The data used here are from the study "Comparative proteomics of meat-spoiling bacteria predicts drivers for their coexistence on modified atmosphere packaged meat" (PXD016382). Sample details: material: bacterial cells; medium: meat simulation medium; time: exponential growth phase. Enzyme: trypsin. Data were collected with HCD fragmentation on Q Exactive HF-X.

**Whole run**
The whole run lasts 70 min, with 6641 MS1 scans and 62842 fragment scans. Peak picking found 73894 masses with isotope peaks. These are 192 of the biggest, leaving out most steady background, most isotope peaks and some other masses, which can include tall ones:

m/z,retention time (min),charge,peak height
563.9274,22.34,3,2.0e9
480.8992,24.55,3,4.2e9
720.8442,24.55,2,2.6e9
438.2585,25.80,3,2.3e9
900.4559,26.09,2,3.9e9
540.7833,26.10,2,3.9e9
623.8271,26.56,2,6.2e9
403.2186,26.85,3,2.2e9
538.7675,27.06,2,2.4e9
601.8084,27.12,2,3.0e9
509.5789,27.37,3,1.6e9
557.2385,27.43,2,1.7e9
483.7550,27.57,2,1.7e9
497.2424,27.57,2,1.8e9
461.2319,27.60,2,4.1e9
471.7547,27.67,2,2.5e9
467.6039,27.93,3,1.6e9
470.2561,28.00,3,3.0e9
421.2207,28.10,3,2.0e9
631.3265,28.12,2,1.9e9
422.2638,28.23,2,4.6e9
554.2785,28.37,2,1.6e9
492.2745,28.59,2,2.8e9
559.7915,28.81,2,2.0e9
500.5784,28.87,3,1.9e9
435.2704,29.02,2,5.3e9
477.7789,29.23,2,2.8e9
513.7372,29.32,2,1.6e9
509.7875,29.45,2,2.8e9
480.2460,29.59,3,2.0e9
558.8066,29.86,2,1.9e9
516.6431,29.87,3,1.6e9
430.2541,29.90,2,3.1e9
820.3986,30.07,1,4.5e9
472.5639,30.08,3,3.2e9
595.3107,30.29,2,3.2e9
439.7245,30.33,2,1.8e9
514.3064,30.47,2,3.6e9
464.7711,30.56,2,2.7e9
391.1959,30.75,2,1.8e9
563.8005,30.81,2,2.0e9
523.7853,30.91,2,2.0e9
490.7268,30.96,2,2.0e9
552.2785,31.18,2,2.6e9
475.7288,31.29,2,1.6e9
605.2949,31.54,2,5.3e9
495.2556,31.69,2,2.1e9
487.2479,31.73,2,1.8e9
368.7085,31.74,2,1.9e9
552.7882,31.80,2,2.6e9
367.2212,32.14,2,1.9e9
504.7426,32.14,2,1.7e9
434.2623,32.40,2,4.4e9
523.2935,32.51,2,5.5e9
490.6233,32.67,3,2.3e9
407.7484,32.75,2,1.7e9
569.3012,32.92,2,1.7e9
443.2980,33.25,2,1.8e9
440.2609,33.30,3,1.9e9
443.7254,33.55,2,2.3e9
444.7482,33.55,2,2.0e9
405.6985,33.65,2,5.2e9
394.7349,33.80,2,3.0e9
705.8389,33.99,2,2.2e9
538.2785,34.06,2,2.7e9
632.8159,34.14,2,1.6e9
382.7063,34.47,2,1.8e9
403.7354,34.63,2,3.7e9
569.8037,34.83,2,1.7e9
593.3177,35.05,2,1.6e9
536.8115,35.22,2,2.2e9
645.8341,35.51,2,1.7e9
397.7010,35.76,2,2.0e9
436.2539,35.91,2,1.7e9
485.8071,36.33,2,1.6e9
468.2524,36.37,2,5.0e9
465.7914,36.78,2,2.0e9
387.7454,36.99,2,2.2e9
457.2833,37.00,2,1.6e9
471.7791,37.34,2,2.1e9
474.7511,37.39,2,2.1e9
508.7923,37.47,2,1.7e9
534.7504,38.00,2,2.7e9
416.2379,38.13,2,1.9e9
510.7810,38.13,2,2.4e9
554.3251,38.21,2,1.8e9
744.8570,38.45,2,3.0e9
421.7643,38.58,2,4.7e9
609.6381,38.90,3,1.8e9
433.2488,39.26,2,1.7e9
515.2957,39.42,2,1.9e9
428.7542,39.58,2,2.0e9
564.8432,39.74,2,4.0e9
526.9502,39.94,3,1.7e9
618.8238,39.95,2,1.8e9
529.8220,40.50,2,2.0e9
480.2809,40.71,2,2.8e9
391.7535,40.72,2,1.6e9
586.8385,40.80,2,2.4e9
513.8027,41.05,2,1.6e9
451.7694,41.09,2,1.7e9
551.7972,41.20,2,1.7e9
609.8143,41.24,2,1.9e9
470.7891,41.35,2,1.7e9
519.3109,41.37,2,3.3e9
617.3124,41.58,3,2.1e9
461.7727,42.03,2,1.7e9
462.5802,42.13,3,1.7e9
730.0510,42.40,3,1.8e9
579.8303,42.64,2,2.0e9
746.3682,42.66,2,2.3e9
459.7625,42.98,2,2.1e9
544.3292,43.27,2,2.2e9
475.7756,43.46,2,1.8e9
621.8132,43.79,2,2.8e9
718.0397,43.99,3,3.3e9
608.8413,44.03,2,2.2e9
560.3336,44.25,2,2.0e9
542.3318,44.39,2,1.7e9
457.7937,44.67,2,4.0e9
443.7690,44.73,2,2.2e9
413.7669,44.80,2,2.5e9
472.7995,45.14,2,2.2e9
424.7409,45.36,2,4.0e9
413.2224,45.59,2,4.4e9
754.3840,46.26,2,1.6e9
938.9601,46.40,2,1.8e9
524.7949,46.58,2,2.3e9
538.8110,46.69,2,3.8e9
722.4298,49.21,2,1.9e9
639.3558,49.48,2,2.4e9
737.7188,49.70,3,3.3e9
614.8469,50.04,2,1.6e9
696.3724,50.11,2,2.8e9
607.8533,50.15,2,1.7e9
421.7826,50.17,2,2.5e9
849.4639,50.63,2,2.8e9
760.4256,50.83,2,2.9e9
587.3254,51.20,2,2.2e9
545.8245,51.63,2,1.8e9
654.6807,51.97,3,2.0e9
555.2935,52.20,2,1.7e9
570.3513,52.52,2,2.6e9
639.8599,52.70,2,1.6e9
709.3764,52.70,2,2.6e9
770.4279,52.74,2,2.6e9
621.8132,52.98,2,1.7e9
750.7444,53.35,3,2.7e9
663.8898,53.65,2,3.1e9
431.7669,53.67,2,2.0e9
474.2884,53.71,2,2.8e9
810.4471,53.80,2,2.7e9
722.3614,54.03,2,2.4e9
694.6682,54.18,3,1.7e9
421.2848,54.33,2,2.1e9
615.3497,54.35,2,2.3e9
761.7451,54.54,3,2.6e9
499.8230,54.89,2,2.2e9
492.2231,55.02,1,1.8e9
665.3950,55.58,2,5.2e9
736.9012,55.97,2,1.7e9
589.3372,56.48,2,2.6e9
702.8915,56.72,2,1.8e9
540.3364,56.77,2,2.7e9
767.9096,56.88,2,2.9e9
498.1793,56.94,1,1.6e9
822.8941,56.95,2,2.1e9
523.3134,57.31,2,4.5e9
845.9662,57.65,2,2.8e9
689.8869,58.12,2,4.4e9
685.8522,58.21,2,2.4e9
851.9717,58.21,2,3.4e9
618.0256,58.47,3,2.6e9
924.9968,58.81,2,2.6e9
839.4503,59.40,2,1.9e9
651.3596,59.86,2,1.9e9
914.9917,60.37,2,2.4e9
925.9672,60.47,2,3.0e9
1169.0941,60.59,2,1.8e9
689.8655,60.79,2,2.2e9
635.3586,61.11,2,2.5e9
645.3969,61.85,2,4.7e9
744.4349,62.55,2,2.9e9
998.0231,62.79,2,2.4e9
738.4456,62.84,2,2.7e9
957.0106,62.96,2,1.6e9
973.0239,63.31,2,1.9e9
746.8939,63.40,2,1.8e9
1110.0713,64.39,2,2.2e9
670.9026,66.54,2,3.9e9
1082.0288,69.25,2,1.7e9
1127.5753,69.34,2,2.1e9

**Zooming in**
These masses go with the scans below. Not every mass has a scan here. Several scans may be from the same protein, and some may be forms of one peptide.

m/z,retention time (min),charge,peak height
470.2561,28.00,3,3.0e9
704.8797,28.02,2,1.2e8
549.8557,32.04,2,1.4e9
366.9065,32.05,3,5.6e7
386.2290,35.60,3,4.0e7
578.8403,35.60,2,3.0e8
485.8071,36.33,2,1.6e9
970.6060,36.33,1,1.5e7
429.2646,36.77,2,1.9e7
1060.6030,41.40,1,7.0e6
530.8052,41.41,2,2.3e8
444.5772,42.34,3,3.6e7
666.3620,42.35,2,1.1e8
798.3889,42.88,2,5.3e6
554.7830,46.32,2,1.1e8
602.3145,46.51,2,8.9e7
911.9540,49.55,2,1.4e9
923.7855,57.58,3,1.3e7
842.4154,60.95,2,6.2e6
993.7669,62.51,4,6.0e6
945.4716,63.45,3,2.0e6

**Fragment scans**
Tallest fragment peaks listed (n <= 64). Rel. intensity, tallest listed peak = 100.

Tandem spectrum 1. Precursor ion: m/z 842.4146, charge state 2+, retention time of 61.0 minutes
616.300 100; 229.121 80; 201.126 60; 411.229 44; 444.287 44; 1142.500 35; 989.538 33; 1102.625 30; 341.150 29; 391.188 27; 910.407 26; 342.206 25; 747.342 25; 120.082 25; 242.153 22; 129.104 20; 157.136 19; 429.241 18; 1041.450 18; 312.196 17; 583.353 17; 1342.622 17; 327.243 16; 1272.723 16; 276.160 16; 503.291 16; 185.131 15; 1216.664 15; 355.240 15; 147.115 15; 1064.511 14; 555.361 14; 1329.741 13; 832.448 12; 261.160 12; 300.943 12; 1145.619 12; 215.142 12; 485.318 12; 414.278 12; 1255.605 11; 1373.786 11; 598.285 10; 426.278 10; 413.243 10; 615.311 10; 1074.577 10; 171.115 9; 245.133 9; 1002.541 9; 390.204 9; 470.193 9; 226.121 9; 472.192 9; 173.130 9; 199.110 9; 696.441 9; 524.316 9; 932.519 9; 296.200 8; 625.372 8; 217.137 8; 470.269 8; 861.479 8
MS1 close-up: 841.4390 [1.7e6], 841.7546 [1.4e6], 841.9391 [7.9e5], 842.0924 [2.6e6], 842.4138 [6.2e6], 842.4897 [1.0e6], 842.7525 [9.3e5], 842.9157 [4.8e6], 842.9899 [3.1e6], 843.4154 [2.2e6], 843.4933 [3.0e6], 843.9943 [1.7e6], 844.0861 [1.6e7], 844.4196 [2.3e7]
Match: DLLSLTMYMPQN(deam)EK
ID confidence: leaning, 80%
Also possible: DLLSLTMYMPQ(deam)NEK, doubtful, 20%
Localization is not certain.
Peak labels (first sequence):
mz,ion
129.104,y1-H2O
147.115,y1
201.126,a2
215.142,int LT
226.121,int PQ
229.121,b2
276.160,y2
341.150,int PQN(deam)
342.206,b3
391.188,y3
411.229,b4-H2O
429.241,b4
470.193,int PQN(deam)E
472.192,int MPQN(deam)
524.316,b5-H2O
598.285,y5-H2O
616.300,y5
625.372,b6-H2O
747.342,y6
910.407,y7
1041.450,y8
1142.500,y9
1342.622,y11

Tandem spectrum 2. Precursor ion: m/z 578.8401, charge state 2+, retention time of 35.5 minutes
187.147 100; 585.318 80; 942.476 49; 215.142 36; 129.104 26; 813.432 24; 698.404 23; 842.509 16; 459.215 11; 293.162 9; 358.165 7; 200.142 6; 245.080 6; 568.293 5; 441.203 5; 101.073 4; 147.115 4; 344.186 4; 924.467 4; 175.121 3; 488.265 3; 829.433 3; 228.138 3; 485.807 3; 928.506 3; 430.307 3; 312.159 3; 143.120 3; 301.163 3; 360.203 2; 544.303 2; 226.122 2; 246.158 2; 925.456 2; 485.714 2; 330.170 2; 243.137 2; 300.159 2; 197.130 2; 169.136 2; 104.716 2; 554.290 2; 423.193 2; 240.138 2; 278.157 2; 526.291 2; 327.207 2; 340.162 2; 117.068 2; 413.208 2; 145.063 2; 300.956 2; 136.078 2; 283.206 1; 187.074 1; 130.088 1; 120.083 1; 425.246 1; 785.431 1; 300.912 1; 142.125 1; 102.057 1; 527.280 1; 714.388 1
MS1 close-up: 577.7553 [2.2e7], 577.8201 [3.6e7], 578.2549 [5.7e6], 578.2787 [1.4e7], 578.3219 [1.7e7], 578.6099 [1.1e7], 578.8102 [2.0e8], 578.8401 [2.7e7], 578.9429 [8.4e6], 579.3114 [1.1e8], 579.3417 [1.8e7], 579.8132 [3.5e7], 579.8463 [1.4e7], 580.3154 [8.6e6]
Match: GEKPVTDLGIK
ID confidence: fairly confident, 90%
Also possible: n/a
Peak labels:
mz,ion
102.057,immonium E
129.104,y1-H2O
130.088,y1-NH3
147.115,y1
187.074,b2
430.307,y4
485.807,y9^2
842.509,y8
Probably co-isolated: TLEDLPQNAR, charge 2, m/z 578.81; its peaks: y1 175.121, b2 215.142, y2 246.158, b3 344.186, y3 360.203, b4 459.215, y4 488.265, y5 585.318, y6 698.404, y7 813.432, y8 942.476

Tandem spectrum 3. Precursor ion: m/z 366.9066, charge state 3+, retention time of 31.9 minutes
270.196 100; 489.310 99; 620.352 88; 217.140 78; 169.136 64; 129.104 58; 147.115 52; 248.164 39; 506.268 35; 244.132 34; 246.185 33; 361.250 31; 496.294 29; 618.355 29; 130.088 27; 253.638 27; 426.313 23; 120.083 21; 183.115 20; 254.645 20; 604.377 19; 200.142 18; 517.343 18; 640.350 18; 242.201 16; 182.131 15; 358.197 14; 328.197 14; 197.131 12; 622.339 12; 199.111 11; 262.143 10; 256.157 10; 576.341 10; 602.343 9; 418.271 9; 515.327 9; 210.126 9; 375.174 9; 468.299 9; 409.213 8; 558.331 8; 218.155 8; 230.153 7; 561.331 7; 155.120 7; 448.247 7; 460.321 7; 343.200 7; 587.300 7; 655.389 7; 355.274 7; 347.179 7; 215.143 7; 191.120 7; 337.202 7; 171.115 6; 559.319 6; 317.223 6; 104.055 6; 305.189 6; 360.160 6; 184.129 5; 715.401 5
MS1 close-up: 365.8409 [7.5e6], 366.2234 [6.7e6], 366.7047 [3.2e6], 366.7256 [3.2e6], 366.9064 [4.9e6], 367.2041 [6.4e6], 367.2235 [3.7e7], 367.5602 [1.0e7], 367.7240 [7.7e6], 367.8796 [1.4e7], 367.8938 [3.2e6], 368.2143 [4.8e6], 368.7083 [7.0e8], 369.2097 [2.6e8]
Match: KLLAPGTTAVK
ID confidence: confident, 99%
Also possible: n/a
Peak labels:
mz,ion
129.104,y1-H2O
130.088,y1-NH3
147.115,y1
169.136,b3-H2O^2
246.185,y2
317.223,y3
328.197,y7-H2O^2
337.202,y7^2
355.274,b3
418.271,y4
426.313,b4
558.331,y6-H2O
559.319,y6-NH3
576.341,y6
655.389,y7-H2O
Probably co-isolated: RLPESGVITK, charge 3, m/z 367.23; its peaks: y2 248.164, b2 270.196, y3 361.250, y4 460.321, b4 496.294, y5 517.343, y6 604.377, b6 640.350

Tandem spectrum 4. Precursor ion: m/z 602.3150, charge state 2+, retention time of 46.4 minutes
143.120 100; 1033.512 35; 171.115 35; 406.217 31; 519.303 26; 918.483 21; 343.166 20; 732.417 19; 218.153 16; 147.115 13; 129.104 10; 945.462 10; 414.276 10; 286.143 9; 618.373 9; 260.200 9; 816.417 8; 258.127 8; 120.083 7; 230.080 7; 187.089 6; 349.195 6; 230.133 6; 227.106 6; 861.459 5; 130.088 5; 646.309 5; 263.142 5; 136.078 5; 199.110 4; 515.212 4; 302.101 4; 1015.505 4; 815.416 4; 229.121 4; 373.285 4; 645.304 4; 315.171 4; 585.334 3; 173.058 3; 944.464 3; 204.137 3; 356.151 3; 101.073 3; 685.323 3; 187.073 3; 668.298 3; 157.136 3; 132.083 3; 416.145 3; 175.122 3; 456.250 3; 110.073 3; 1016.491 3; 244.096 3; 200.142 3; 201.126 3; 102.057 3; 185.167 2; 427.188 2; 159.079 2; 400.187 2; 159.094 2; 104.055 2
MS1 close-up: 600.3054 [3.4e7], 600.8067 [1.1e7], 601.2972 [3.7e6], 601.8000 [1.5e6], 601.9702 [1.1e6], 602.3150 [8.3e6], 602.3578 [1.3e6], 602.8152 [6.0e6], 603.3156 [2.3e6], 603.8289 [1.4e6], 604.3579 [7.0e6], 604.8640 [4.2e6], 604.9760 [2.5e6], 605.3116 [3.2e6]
Match: GLDGENVLGMAK
ID confidence: confident, 99%
Also possible: n/a
Peak labels:
mz,ion
102.057,immonium E
104.055,immonium M
129.104,y1-H2O
130.088,y1-NH3
143.120,a2
147.115,y1
159.079,int GE-CO
171.115,b2
173.058,int DG
187.073,int GE
200.142,y2-H2O
201.126,y2-NH3
218.153,y2
229.121,int LD
244.096,int EN
286.143,b3
302.101,int DGE
315.171,a4
343.166,b4
349.195,y3
400.187,int GENV
406.217,y4
416.145,int DGEN
456.250,int ENVL
519.303,y5
618.373,y6
668.298,b7-NH3
685.323,b7
732.417,y7
861.459,y8
918.483,y9
1015.505,y10-H2O
1016.491,y10-NH3
1033.512,y10

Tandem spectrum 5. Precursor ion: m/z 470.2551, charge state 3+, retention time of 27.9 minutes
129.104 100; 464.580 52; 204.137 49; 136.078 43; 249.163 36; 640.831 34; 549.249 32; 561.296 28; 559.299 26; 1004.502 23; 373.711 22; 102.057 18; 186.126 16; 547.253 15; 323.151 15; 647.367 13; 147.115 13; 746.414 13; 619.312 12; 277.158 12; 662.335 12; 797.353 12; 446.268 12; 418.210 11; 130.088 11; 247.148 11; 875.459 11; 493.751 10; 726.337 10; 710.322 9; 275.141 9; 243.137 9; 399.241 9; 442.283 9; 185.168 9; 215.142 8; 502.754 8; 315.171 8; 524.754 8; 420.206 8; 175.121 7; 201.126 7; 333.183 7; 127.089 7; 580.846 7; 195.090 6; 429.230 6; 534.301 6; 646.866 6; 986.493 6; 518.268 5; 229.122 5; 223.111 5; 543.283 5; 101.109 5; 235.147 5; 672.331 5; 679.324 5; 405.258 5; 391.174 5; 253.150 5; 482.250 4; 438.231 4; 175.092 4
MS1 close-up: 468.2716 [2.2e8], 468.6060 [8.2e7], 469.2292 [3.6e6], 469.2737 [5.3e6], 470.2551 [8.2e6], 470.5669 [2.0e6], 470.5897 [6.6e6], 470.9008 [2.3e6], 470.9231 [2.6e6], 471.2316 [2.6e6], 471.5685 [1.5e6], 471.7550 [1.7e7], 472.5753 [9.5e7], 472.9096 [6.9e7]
Match: KYIEEGKDLEGK
ID confidence: confident, 99%
Also possible: n/a
Peak labels:
mz,ion
101.109,a1
102.057,immonium E
129.104,y1-H2O
130.088,y1-NH3
136.078,immonium Y
147.115,y1
186.126,y2-H2O
201.126,int DL-CO
204.137,y2
215.142,int IE-CO
229.122,int DL
243.137,int IE
249.163,int YI-CO
275.141,b2-NH3
277.158,int YI
315.171,y3-H2O
333.183,y3
373.711,y7^2
405.258,b3
429.230,y8-H2O^2
438.231,y8^2
446.268,y4
464.580,parent-NH3^3
482.250,b8^2
493.751,y9-H2O^2
502.754,y9^2
534.301,b4
543.283,y5-H2O
559.299,y10^2
561.296,y5
640.831,y11^2
746.414,y7
875.459,y8
986.493,y9-H2O
1004.502,y9

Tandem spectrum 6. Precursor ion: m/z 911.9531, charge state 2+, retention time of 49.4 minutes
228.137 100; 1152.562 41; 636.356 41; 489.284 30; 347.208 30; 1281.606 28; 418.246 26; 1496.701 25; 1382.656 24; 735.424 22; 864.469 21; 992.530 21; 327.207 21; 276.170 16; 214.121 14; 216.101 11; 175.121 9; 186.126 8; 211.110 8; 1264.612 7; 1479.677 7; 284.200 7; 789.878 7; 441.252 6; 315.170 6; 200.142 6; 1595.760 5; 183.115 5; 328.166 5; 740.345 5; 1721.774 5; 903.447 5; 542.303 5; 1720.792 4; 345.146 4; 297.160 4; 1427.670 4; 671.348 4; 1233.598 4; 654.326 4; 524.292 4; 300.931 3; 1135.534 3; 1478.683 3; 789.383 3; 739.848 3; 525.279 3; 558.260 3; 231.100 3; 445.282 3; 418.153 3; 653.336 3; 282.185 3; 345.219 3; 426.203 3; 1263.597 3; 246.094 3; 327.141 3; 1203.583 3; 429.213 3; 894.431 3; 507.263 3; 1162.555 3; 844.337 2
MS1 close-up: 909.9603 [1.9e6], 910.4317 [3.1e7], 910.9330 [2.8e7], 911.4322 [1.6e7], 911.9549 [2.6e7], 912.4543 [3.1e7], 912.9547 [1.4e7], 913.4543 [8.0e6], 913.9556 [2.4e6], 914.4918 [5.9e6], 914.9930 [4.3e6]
Match: INVNTEC(cam)QEVFAAATR
ID confidence: confident, 99%
Also possible: n/a
Peak labels:
mz,ion
175.121,y1
186.126,int NV-CO
200.142,a2
211.110,b2-NH3
214.121,int NV
216.101,int NT
228.137,b2
231.100,int TE
276.170,y2
297.160,int VNT-H2O
315.170,int VNT
327.207,b3
328.166,int NVN
345.146,int NTE
347.208,y3
418.246,y4
429.213,int NVNT
441.252,b4
489.284,y5
524.292,b5-H2O
525.279,b5-NH3
542.303,b5
636.356,y6
653.336,b6-H2O
671.348,b6
735.424,y7
739.848,y13-H2O^2
740.345,y13-NH3^2
789.383,y14-H2O^2
789.878,y14-NH3^2
864.469,y8
903.447,parent-NH3^2
992.530,y9
1135.534,y10-NH3
1152.562,y10
1263.597,y11-H2O
1281.606,y11
1382.656,y12
1478.683,y13-H2O
1479.677,y13-NH3
1496.701,y13
1595.760,y14

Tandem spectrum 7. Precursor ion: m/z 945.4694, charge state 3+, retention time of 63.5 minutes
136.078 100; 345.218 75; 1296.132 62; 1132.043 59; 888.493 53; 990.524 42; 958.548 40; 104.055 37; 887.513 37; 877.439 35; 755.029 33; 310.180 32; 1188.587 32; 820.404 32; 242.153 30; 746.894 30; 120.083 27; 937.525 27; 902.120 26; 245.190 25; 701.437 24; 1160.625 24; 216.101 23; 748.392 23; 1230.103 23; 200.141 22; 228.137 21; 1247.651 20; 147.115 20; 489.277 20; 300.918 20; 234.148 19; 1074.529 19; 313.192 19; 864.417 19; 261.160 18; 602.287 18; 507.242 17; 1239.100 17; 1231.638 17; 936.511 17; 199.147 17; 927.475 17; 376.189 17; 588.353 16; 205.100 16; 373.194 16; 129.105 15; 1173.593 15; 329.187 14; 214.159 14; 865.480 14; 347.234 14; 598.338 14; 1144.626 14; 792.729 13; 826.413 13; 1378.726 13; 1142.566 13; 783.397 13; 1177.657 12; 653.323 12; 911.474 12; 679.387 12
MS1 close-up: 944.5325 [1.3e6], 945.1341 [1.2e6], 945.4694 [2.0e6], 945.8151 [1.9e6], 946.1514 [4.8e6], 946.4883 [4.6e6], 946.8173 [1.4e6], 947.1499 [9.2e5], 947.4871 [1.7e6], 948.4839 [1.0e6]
Match: VVNPETAAQYSYMMSGIIENASEISK selected as M+2
ID confidence: fairly confident, 85%
Also possible: n/a
Peak labels:
mz,ion
104.055,immonium M
129.105,y1-H2O
136.078,immonium Y
147.115,y1
199.147,b2
234.148,y2
313.192,b3
347.234,y3
748.392,y7
877.439,y8
990.524,y9
1142.566,b11-H2O
1160.625,y11
1247.651,y12

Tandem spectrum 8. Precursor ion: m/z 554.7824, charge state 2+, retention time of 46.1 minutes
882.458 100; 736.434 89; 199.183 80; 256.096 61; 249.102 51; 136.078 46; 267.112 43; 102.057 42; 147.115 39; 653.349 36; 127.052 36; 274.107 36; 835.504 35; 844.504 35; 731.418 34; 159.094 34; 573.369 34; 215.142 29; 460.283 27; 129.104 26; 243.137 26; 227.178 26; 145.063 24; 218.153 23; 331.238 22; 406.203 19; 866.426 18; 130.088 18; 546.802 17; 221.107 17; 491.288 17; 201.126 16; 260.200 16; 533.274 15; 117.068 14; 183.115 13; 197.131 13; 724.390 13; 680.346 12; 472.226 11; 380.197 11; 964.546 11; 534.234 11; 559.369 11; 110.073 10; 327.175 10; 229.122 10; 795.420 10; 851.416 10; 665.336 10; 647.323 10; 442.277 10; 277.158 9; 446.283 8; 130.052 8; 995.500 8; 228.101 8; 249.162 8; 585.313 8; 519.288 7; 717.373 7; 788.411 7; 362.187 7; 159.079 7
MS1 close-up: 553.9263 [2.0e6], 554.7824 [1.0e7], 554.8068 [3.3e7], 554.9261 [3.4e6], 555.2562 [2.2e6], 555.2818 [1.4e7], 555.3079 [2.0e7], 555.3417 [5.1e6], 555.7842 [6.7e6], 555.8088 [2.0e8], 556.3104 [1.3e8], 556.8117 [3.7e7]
Match: IEWFGSNGKA
ID confidence: fairly confident, 90%
Also possible: n/a
Peak labels:
mz,ion
102.057,immonium E
159.094,immonium W
201.126,y2-NH3
215.142,a2
218.153,y2
243.137,b2
533.274,y6
680.346,y7
866.426,y8

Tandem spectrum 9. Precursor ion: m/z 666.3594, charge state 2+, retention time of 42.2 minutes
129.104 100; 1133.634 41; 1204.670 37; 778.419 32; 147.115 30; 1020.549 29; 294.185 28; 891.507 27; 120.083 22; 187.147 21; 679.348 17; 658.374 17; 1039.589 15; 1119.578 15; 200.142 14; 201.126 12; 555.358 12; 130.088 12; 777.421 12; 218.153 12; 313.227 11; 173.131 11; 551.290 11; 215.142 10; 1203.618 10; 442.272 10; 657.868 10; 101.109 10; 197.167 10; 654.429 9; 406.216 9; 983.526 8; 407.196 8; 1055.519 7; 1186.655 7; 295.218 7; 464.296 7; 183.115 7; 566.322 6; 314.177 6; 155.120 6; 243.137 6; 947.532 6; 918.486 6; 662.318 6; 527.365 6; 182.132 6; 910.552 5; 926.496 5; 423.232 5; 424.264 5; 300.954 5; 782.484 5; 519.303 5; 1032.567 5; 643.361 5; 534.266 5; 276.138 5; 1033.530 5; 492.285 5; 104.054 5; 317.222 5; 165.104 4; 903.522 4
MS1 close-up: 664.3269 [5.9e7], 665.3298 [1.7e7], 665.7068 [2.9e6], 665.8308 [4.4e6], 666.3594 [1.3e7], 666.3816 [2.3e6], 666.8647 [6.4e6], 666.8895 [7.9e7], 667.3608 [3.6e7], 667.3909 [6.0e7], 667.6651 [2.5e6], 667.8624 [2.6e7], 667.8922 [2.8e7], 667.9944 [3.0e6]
Compared with scan 4, this peptide measures about 128.09 Da heavier. Recurring here: that scan's y1, y2, y4, y5 and y9.
Match: KGLDGENVLGMAK
ID confidence: confident, 99%
Also possible: n/a
Peak labels:
mz,ion
101.109,a1
104.054,immonium M
129.104,y1-H2O
130.088,y1-NH3
147.115,y1
200.142,y2-H2O
201.126,y2-NH3
218.153,y2
406.216,y4
519.303,y5
918.486,y9
983.526,b10
1203.618,y12

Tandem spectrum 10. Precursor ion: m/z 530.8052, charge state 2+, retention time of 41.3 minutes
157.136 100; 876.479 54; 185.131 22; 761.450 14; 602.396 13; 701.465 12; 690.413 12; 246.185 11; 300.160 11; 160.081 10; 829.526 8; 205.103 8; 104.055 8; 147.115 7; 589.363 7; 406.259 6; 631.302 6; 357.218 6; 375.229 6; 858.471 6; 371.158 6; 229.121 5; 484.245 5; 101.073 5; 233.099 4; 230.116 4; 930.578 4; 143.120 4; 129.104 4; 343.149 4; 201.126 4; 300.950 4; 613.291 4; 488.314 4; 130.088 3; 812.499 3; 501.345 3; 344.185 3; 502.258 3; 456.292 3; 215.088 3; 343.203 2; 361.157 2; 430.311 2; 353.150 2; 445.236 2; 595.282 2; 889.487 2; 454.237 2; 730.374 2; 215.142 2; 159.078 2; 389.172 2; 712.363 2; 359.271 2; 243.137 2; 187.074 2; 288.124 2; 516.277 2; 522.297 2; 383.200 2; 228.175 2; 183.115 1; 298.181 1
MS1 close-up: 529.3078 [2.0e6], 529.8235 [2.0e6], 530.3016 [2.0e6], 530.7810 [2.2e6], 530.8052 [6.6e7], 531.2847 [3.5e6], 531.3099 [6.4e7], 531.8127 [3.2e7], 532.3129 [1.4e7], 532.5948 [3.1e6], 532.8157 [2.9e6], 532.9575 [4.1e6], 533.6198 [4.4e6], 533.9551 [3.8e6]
Match: AIDATTLEVK
ID confidence: confident, 99%
Also possible: n/a
Peak labels:
mz,ion
129.104,y1-H2O
130.088,y1-NH3
147.115,y1
157.136,a2
159.078,int DA-CO
185.131,b2
187.074,int DA
201.126,int ID-CO
215.142,int TL
228.175,y2-H2O
229.121,int ID
243.137,int LE
246.185,y2
288.124,int DAT
300.160,b3
344.185,int TLE
357.218,y3-H2O
375.229,y3
389.172,int DATT
445.236,int TTLE
454.237,b5-H2O
488.314,y4
522.297,parent-NH3^2
589.363,y5
690.413,y6
761.450,y7
858.471,y8-H2O
876.479,y8
Probably co-isolated: MTQVTAALVK, charge 2, m/z 531.31; its peaks: b2 233.099, y3 359.271, b3 361.157, y4 430.311, y5 501.345, y6 602.396, y7 701.465, y8 829.526, y9 930.578

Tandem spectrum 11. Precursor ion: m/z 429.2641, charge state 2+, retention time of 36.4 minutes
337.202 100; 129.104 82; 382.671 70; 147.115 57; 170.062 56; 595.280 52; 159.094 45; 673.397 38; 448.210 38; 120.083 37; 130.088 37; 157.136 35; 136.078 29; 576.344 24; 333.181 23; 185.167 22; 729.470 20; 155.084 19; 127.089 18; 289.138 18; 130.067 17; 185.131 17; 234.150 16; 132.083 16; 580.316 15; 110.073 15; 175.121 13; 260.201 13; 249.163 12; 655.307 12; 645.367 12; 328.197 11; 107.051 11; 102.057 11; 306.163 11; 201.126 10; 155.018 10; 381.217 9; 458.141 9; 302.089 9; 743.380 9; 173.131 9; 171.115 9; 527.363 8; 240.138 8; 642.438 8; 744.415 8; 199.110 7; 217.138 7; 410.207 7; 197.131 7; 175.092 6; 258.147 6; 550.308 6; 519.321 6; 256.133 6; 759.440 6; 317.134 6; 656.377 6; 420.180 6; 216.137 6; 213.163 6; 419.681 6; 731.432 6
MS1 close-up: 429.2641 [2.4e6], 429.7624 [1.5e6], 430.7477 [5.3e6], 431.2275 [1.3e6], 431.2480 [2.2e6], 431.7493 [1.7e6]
Against scan 3, this peptide measures about 241.18 Da lighter. Recurring here: scan 3's y1, y6 and y7^2. Shifted by that mass: that scan's b4 to 185.131 (b2 here).
Match: LAPGTTAVK
ID confidence: confident, 99%
Also possible: n/a
Peak labels:
mz,ion
129.104,y1-H2O
130.088,y1-NH3
147.115,y1
157.136,a2
185.131,b2
201.126,y4-NH3^2
256.133,int PGT
328.197,y7-H2O^2
337.202,y7^2
519.321,y5
576.344,y6
673.397,y7

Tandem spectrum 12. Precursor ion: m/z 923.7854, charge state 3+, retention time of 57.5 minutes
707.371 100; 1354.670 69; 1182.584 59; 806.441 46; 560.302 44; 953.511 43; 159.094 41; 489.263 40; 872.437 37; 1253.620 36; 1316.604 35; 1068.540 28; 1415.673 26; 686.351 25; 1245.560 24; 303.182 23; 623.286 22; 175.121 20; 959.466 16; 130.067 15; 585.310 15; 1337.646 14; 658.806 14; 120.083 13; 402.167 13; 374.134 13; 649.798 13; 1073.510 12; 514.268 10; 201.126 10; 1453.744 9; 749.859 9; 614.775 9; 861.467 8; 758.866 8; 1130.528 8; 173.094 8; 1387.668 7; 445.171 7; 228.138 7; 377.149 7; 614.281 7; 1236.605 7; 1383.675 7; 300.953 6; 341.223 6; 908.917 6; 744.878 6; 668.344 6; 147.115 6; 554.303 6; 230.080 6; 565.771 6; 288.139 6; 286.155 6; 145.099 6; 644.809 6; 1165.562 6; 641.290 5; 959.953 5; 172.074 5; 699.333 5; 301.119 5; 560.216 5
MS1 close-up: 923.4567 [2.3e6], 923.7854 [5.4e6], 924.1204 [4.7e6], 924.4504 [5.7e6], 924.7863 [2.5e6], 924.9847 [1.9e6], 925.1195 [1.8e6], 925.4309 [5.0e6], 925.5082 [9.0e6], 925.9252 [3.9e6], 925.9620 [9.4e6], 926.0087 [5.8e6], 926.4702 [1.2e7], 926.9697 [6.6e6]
Match: LREDATWSNGDAVTANDFVFAWQR
ID confidence: confident, 99%
Also possible: n/a
Peak labels:
mz,ion
120.083,immonium F
145.099,int AT-CO
159.094,immonium W
172.074,int NG
173.094,int AT
175.121,y1
201.126,int VT
230.080,int ND
286.155,y2-NH3
288.139,int TW
301.119,int AND
303.182,y2
374.134,int SNGD
377.149,int NDF
402.167,int TAND
489.263,y3
514.268,b4
560.302,y4
565.771,b10^2
585.310,b5
614.281,b11-H2O^2
614.775,b11-NH3^2
623.286,b11^2
649.798,b12-H2O^2
658.806,b12^2
668.344,b6-H2O
686.351,b6
699.333,b13-H2O^2
707.371,y5
749.859,b14-H2O^2
758.866,b14^2
806.441,y6
872.437,b7
908.917,b17^2
953.511,y7
959.466,b8
1068.540,y8
1073.510,b9
1130.528,b10
1165.562,y9-NH3
1182.584,y9
1236.605,y10-NH3
1245.560,b11
1253.620,y10
1316.604,b12
1337.646,y11-NH3
1354.670,y11
1415.673,b13
1453.744,y12

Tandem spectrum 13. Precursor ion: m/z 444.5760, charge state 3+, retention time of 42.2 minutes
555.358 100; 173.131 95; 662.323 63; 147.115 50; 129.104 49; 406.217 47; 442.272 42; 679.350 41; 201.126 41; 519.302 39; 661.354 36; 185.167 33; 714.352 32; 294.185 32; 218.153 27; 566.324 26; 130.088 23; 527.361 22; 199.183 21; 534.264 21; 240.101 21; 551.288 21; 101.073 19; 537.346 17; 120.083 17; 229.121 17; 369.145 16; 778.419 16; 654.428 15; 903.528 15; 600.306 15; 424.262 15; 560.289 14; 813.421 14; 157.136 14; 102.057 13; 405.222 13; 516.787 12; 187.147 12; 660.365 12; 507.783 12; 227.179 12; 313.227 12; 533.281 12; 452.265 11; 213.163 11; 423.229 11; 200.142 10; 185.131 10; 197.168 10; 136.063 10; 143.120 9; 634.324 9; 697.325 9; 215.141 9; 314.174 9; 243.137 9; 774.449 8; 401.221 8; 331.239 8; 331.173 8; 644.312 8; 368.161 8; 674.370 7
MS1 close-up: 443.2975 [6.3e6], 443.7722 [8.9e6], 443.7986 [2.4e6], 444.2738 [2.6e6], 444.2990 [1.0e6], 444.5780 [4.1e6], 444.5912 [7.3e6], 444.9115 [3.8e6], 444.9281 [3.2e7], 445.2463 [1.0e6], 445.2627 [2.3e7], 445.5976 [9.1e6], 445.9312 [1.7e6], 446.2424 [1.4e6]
Same neutral mass as scan 9, at another charge and at about the same time. Recurring here: that scan's y1, y2, y4 and y5.
Match: KGLDGENVLGMAK
ID confidence: confident, 99%
Also possible: n/a
Peak labels:
mz,ion
102.057,immonium E
129.104,y1-H2O
130.088,y1-NH3
147.115,y1
201.126,y2-NH3
218.153,y2
406.217,y4
519.302,y5
600.306,b6
697.325,b7-NH3
714.352,b7
813.421,b8
Probably co-isolated: KALEIVQQEFK, charge 3, m/z 444.93; its peaks: b2 200.142, y2 294.185, b3 313.227, y3 423.229, b4 442.272, y4 551.288, b5 555.358, b6 654.428, y5 679.350, y6 778.419

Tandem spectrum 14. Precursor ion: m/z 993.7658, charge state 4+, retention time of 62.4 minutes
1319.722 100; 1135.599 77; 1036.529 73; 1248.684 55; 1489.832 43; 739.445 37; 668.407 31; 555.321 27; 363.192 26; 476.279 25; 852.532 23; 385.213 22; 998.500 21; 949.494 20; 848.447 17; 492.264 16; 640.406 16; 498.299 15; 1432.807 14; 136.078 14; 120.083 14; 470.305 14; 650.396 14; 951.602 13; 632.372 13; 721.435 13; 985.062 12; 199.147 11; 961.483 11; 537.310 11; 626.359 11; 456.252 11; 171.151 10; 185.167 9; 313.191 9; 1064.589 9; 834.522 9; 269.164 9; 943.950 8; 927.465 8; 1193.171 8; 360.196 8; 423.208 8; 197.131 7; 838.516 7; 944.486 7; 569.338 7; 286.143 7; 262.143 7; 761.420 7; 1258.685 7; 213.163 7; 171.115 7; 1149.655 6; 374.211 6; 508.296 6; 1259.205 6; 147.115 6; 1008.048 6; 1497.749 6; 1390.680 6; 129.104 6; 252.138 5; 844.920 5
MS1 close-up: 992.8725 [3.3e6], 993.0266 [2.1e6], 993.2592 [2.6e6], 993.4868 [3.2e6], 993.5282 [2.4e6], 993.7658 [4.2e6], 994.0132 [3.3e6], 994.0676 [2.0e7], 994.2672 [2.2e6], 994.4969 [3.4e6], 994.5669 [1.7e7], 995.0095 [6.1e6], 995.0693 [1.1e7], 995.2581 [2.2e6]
Match: VVNPETAAQYSYMMSGIIENASEISKGEKPVTDLGIK selected as M+2
ID confidence: tentative, 55%
Also possible: n/a
Peak labels:
mz,ion
129.104,y1-H2O
136.078,immonium Y
147.115,y1
171.151,a2
199.147,b2
313.191,b3
1008.048,y19^2
1064.589,y20^2
1149.655,y22^2
1193.171,y23^2
1258.685,y24^2

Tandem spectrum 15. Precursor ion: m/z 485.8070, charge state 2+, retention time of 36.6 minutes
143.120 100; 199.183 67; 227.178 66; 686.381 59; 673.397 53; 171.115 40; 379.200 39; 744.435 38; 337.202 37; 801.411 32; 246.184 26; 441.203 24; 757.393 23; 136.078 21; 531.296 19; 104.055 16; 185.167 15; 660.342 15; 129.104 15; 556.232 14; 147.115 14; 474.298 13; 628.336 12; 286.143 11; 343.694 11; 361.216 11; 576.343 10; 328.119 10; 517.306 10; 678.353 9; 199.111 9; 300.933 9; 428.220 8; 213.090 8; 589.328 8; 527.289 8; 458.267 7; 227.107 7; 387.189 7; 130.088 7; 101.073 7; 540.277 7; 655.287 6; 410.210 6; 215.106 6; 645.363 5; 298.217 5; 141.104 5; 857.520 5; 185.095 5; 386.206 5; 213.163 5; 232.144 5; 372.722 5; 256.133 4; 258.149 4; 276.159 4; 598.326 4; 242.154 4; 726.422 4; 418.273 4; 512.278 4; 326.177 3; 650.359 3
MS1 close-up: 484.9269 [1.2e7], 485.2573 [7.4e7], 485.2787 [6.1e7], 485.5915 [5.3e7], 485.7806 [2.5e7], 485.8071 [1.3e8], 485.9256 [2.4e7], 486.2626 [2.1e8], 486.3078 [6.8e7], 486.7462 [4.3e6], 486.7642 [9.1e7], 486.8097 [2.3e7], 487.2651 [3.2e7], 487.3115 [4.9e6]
Relative to scan 11, the neutral mass is about 113.09 Da heavier. The peaks in common include that scan's y1, y6, y7 and y7^2. Moved by the same mass: scan 11's b2 to 298.217 (b3 here).
Match: LLAPGTTAVK
ID confidence: confident, 99%
Also possible: n/a
Peak labels:
mz,ion
129.104,y1-H2O
130.088,y1-NH3
147.115,y1
199.183,a2
227.178,b2
246.184,y2
256.133,int PGT
298.217,b3
337.202,y7^2
372.722,y8^2
418.273,y4
428.220,int PGTTA
527.289,int PGTTAV
576.343,y6
673.397,y7
726.422,y8-H2O
744.435,y8
857.520,y9
Probably co-isolated: AVDPDIDVK, charge 2, m/z 486.26; its peaks: b2 171.115, b3 286.143, y3 361.216, y4 474.298, y5 589.328, y6 686.381, y7 801.411

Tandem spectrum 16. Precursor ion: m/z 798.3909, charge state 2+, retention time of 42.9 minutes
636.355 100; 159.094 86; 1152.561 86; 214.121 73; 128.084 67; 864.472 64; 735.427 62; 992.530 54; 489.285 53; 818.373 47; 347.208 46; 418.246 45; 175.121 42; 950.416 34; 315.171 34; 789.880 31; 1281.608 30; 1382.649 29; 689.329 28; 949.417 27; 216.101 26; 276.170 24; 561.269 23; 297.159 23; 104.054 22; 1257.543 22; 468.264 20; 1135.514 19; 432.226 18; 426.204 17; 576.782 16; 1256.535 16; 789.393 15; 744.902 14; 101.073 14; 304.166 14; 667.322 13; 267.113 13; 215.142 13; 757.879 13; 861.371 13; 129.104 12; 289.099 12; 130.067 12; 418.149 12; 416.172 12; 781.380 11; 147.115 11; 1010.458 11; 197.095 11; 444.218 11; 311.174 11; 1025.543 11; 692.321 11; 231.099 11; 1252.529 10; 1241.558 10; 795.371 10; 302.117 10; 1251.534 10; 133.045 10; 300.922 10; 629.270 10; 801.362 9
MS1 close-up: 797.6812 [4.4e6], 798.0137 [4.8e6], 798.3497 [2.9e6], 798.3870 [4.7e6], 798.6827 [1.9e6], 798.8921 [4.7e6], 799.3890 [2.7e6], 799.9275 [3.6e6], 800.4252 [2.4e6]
Relative to scan 6, the neutral mass is about 227.12 Da lighter. Recurring here: scan 6's y5, y6, y7, y8, y9, y10, y11 and y12. Shifted by that mass: that scan's b4 to 214.121 (b2 here), b5 to 315.171 (b3 here), b6 to 444.218 (b4 here).
Match: VNTEC(cam)QEVFAAATR
ID confidence: confident, 99%
Also possible: n/a
Peak labels:
mz,ion
101.073,immonium Q
133.045,immonium C(cam)
175.121,y1
197.095,b2-NH3
214.121,b2
216.101,int NT
231.099,int TE
276.170,y2
289.099,int C(cam)Q
297.159,b3-H2O
315.171,b3
347.208,y3
418.246,y4
426.204,b4-H2O
444.218,b4
489.285,y5
576.782,y10^2
636.355,y6
735.427,y7
789.880,parent-NH3^2
864.472,y8
992.530,y9
1152.561,y10
1281.608,y11
1382.649,y12

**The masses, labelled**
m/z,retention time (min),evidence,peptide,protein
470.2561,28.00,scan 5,KYIEEGKDLEGK,Class II fructose-bisphosphate aldolase (A0AAW9KCY8)
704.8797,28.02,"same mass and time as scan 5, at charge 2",KYIEEGKDLEGK,Class II fructose-bisphosphate aldolase (A0AAW9KCY8)
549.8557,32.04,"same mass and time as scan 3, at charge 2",KLLAPGTTAVK,Class II fructose-bisphosphate aldolase (A0AAW9KCY8)
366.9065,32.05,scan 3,KLLAPGTTAVK,Class II fructose-bisphosphate aldolase (A0AAW9KCY8)
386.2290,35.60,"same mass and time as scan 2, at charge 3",GEKPVTDLGIK,Peptide ABC transporter substrate-binding protein (A0AAW9JWV7)
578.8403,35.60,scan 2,GEKPVTDLGIK,Peptide ABC transporter substrate-binding protein (A0AAW9JWV7)
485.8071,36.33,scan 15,LLAPGTTAVK,Class II fructose-bisphosphate aldolase (A0AAW9KCY8)
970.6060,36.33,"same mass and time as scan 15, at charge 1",LLAPGTTAVK,Class II fructose-bisphosphate aldolase (A0AAW9KCY8)
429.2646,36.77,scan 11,LAPGTTAVK,Class II fructose-bisphosphate aldolase (A0AAW9KCY8)
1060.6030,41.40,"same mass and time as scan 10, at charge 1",AIDATTLEVK,Peptide ABC transporter substrate-binding protein (A0AAW9JWV7)
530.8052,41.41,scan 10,AIDATTLEVK,Peptide ABC transporter substrate-binding protein (A0AAW9JWV7)
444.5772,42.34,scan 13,KGLDGENVLGMAK,Peptide ABC transporter substrate-binding protein (A0AAW9JWV7)
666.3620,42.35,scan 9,KGLDGENVLGMAK,Peptide ABC transporter substrate-binding protein (A0AAW9JWV7)
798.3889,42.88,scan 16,VNTEC(cam)QEVFAAATR,Class II fructose-bisphosphate aldolase (A0AAW9KCY8)
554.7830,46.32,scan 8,IEWFGSNGKA,Class II fructose-bisphosphate aldolase (A0AAW9KCY8)
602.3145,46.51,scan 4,GLDGENVLGMAK,Peptide ABC transporter substrate-binding protein (A0AAW9JWV7)
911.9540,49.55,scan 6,INVNTEC(cam)QEVFAAATR,Class II fructose-bisphosphate aldolase (A0AAW9KCY8)
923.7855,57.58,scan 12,LREDATWSNGDAVTANDFVFAWQR,Peptide ABC transporter substrate-binding protein (A0AAW9JWV7)
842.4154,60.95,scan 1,DLLSLTMYMPQN(deam)EK (site uncertain),Peptide ABC transporter substrate-binding protein (A0AAW9JWV7)
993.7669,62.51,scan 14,VVNPETAAQYSYMMSGIIENASEISKGEKPVTDLGIK selected as M+2 (uncertain),"Peptide ABC transporter substrate-binding protein (A0AAW9JWV7), if the peptide is right"
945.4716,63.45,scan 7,VVNPETAAQYSYMMSGIIENASEISK selected as M+2,Peptide ABC transporter substrate-binding protein (A0AAW9JWV7)

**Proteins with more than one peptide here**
- Scans 1, 2, 4, 7, 9, 10, 12 and 13: 7 peptides of Peptide ABC transporter substrate-binding protein (RAK27_15790, A0AAW9JWV7). These scans cover residues 85-97, 113-183 and 193-206 of its 562 residues. Scan 14 may belong here too.
- Scans 3, 5, 6, 8, 11, 15 and 16: 7 peptides of Class II fructose-bisphosphate aldolase (RAK27_14945, A0AAW9KCY8). These scans cover residues 229-256, 262-272 and 279-288 of its 288 residues.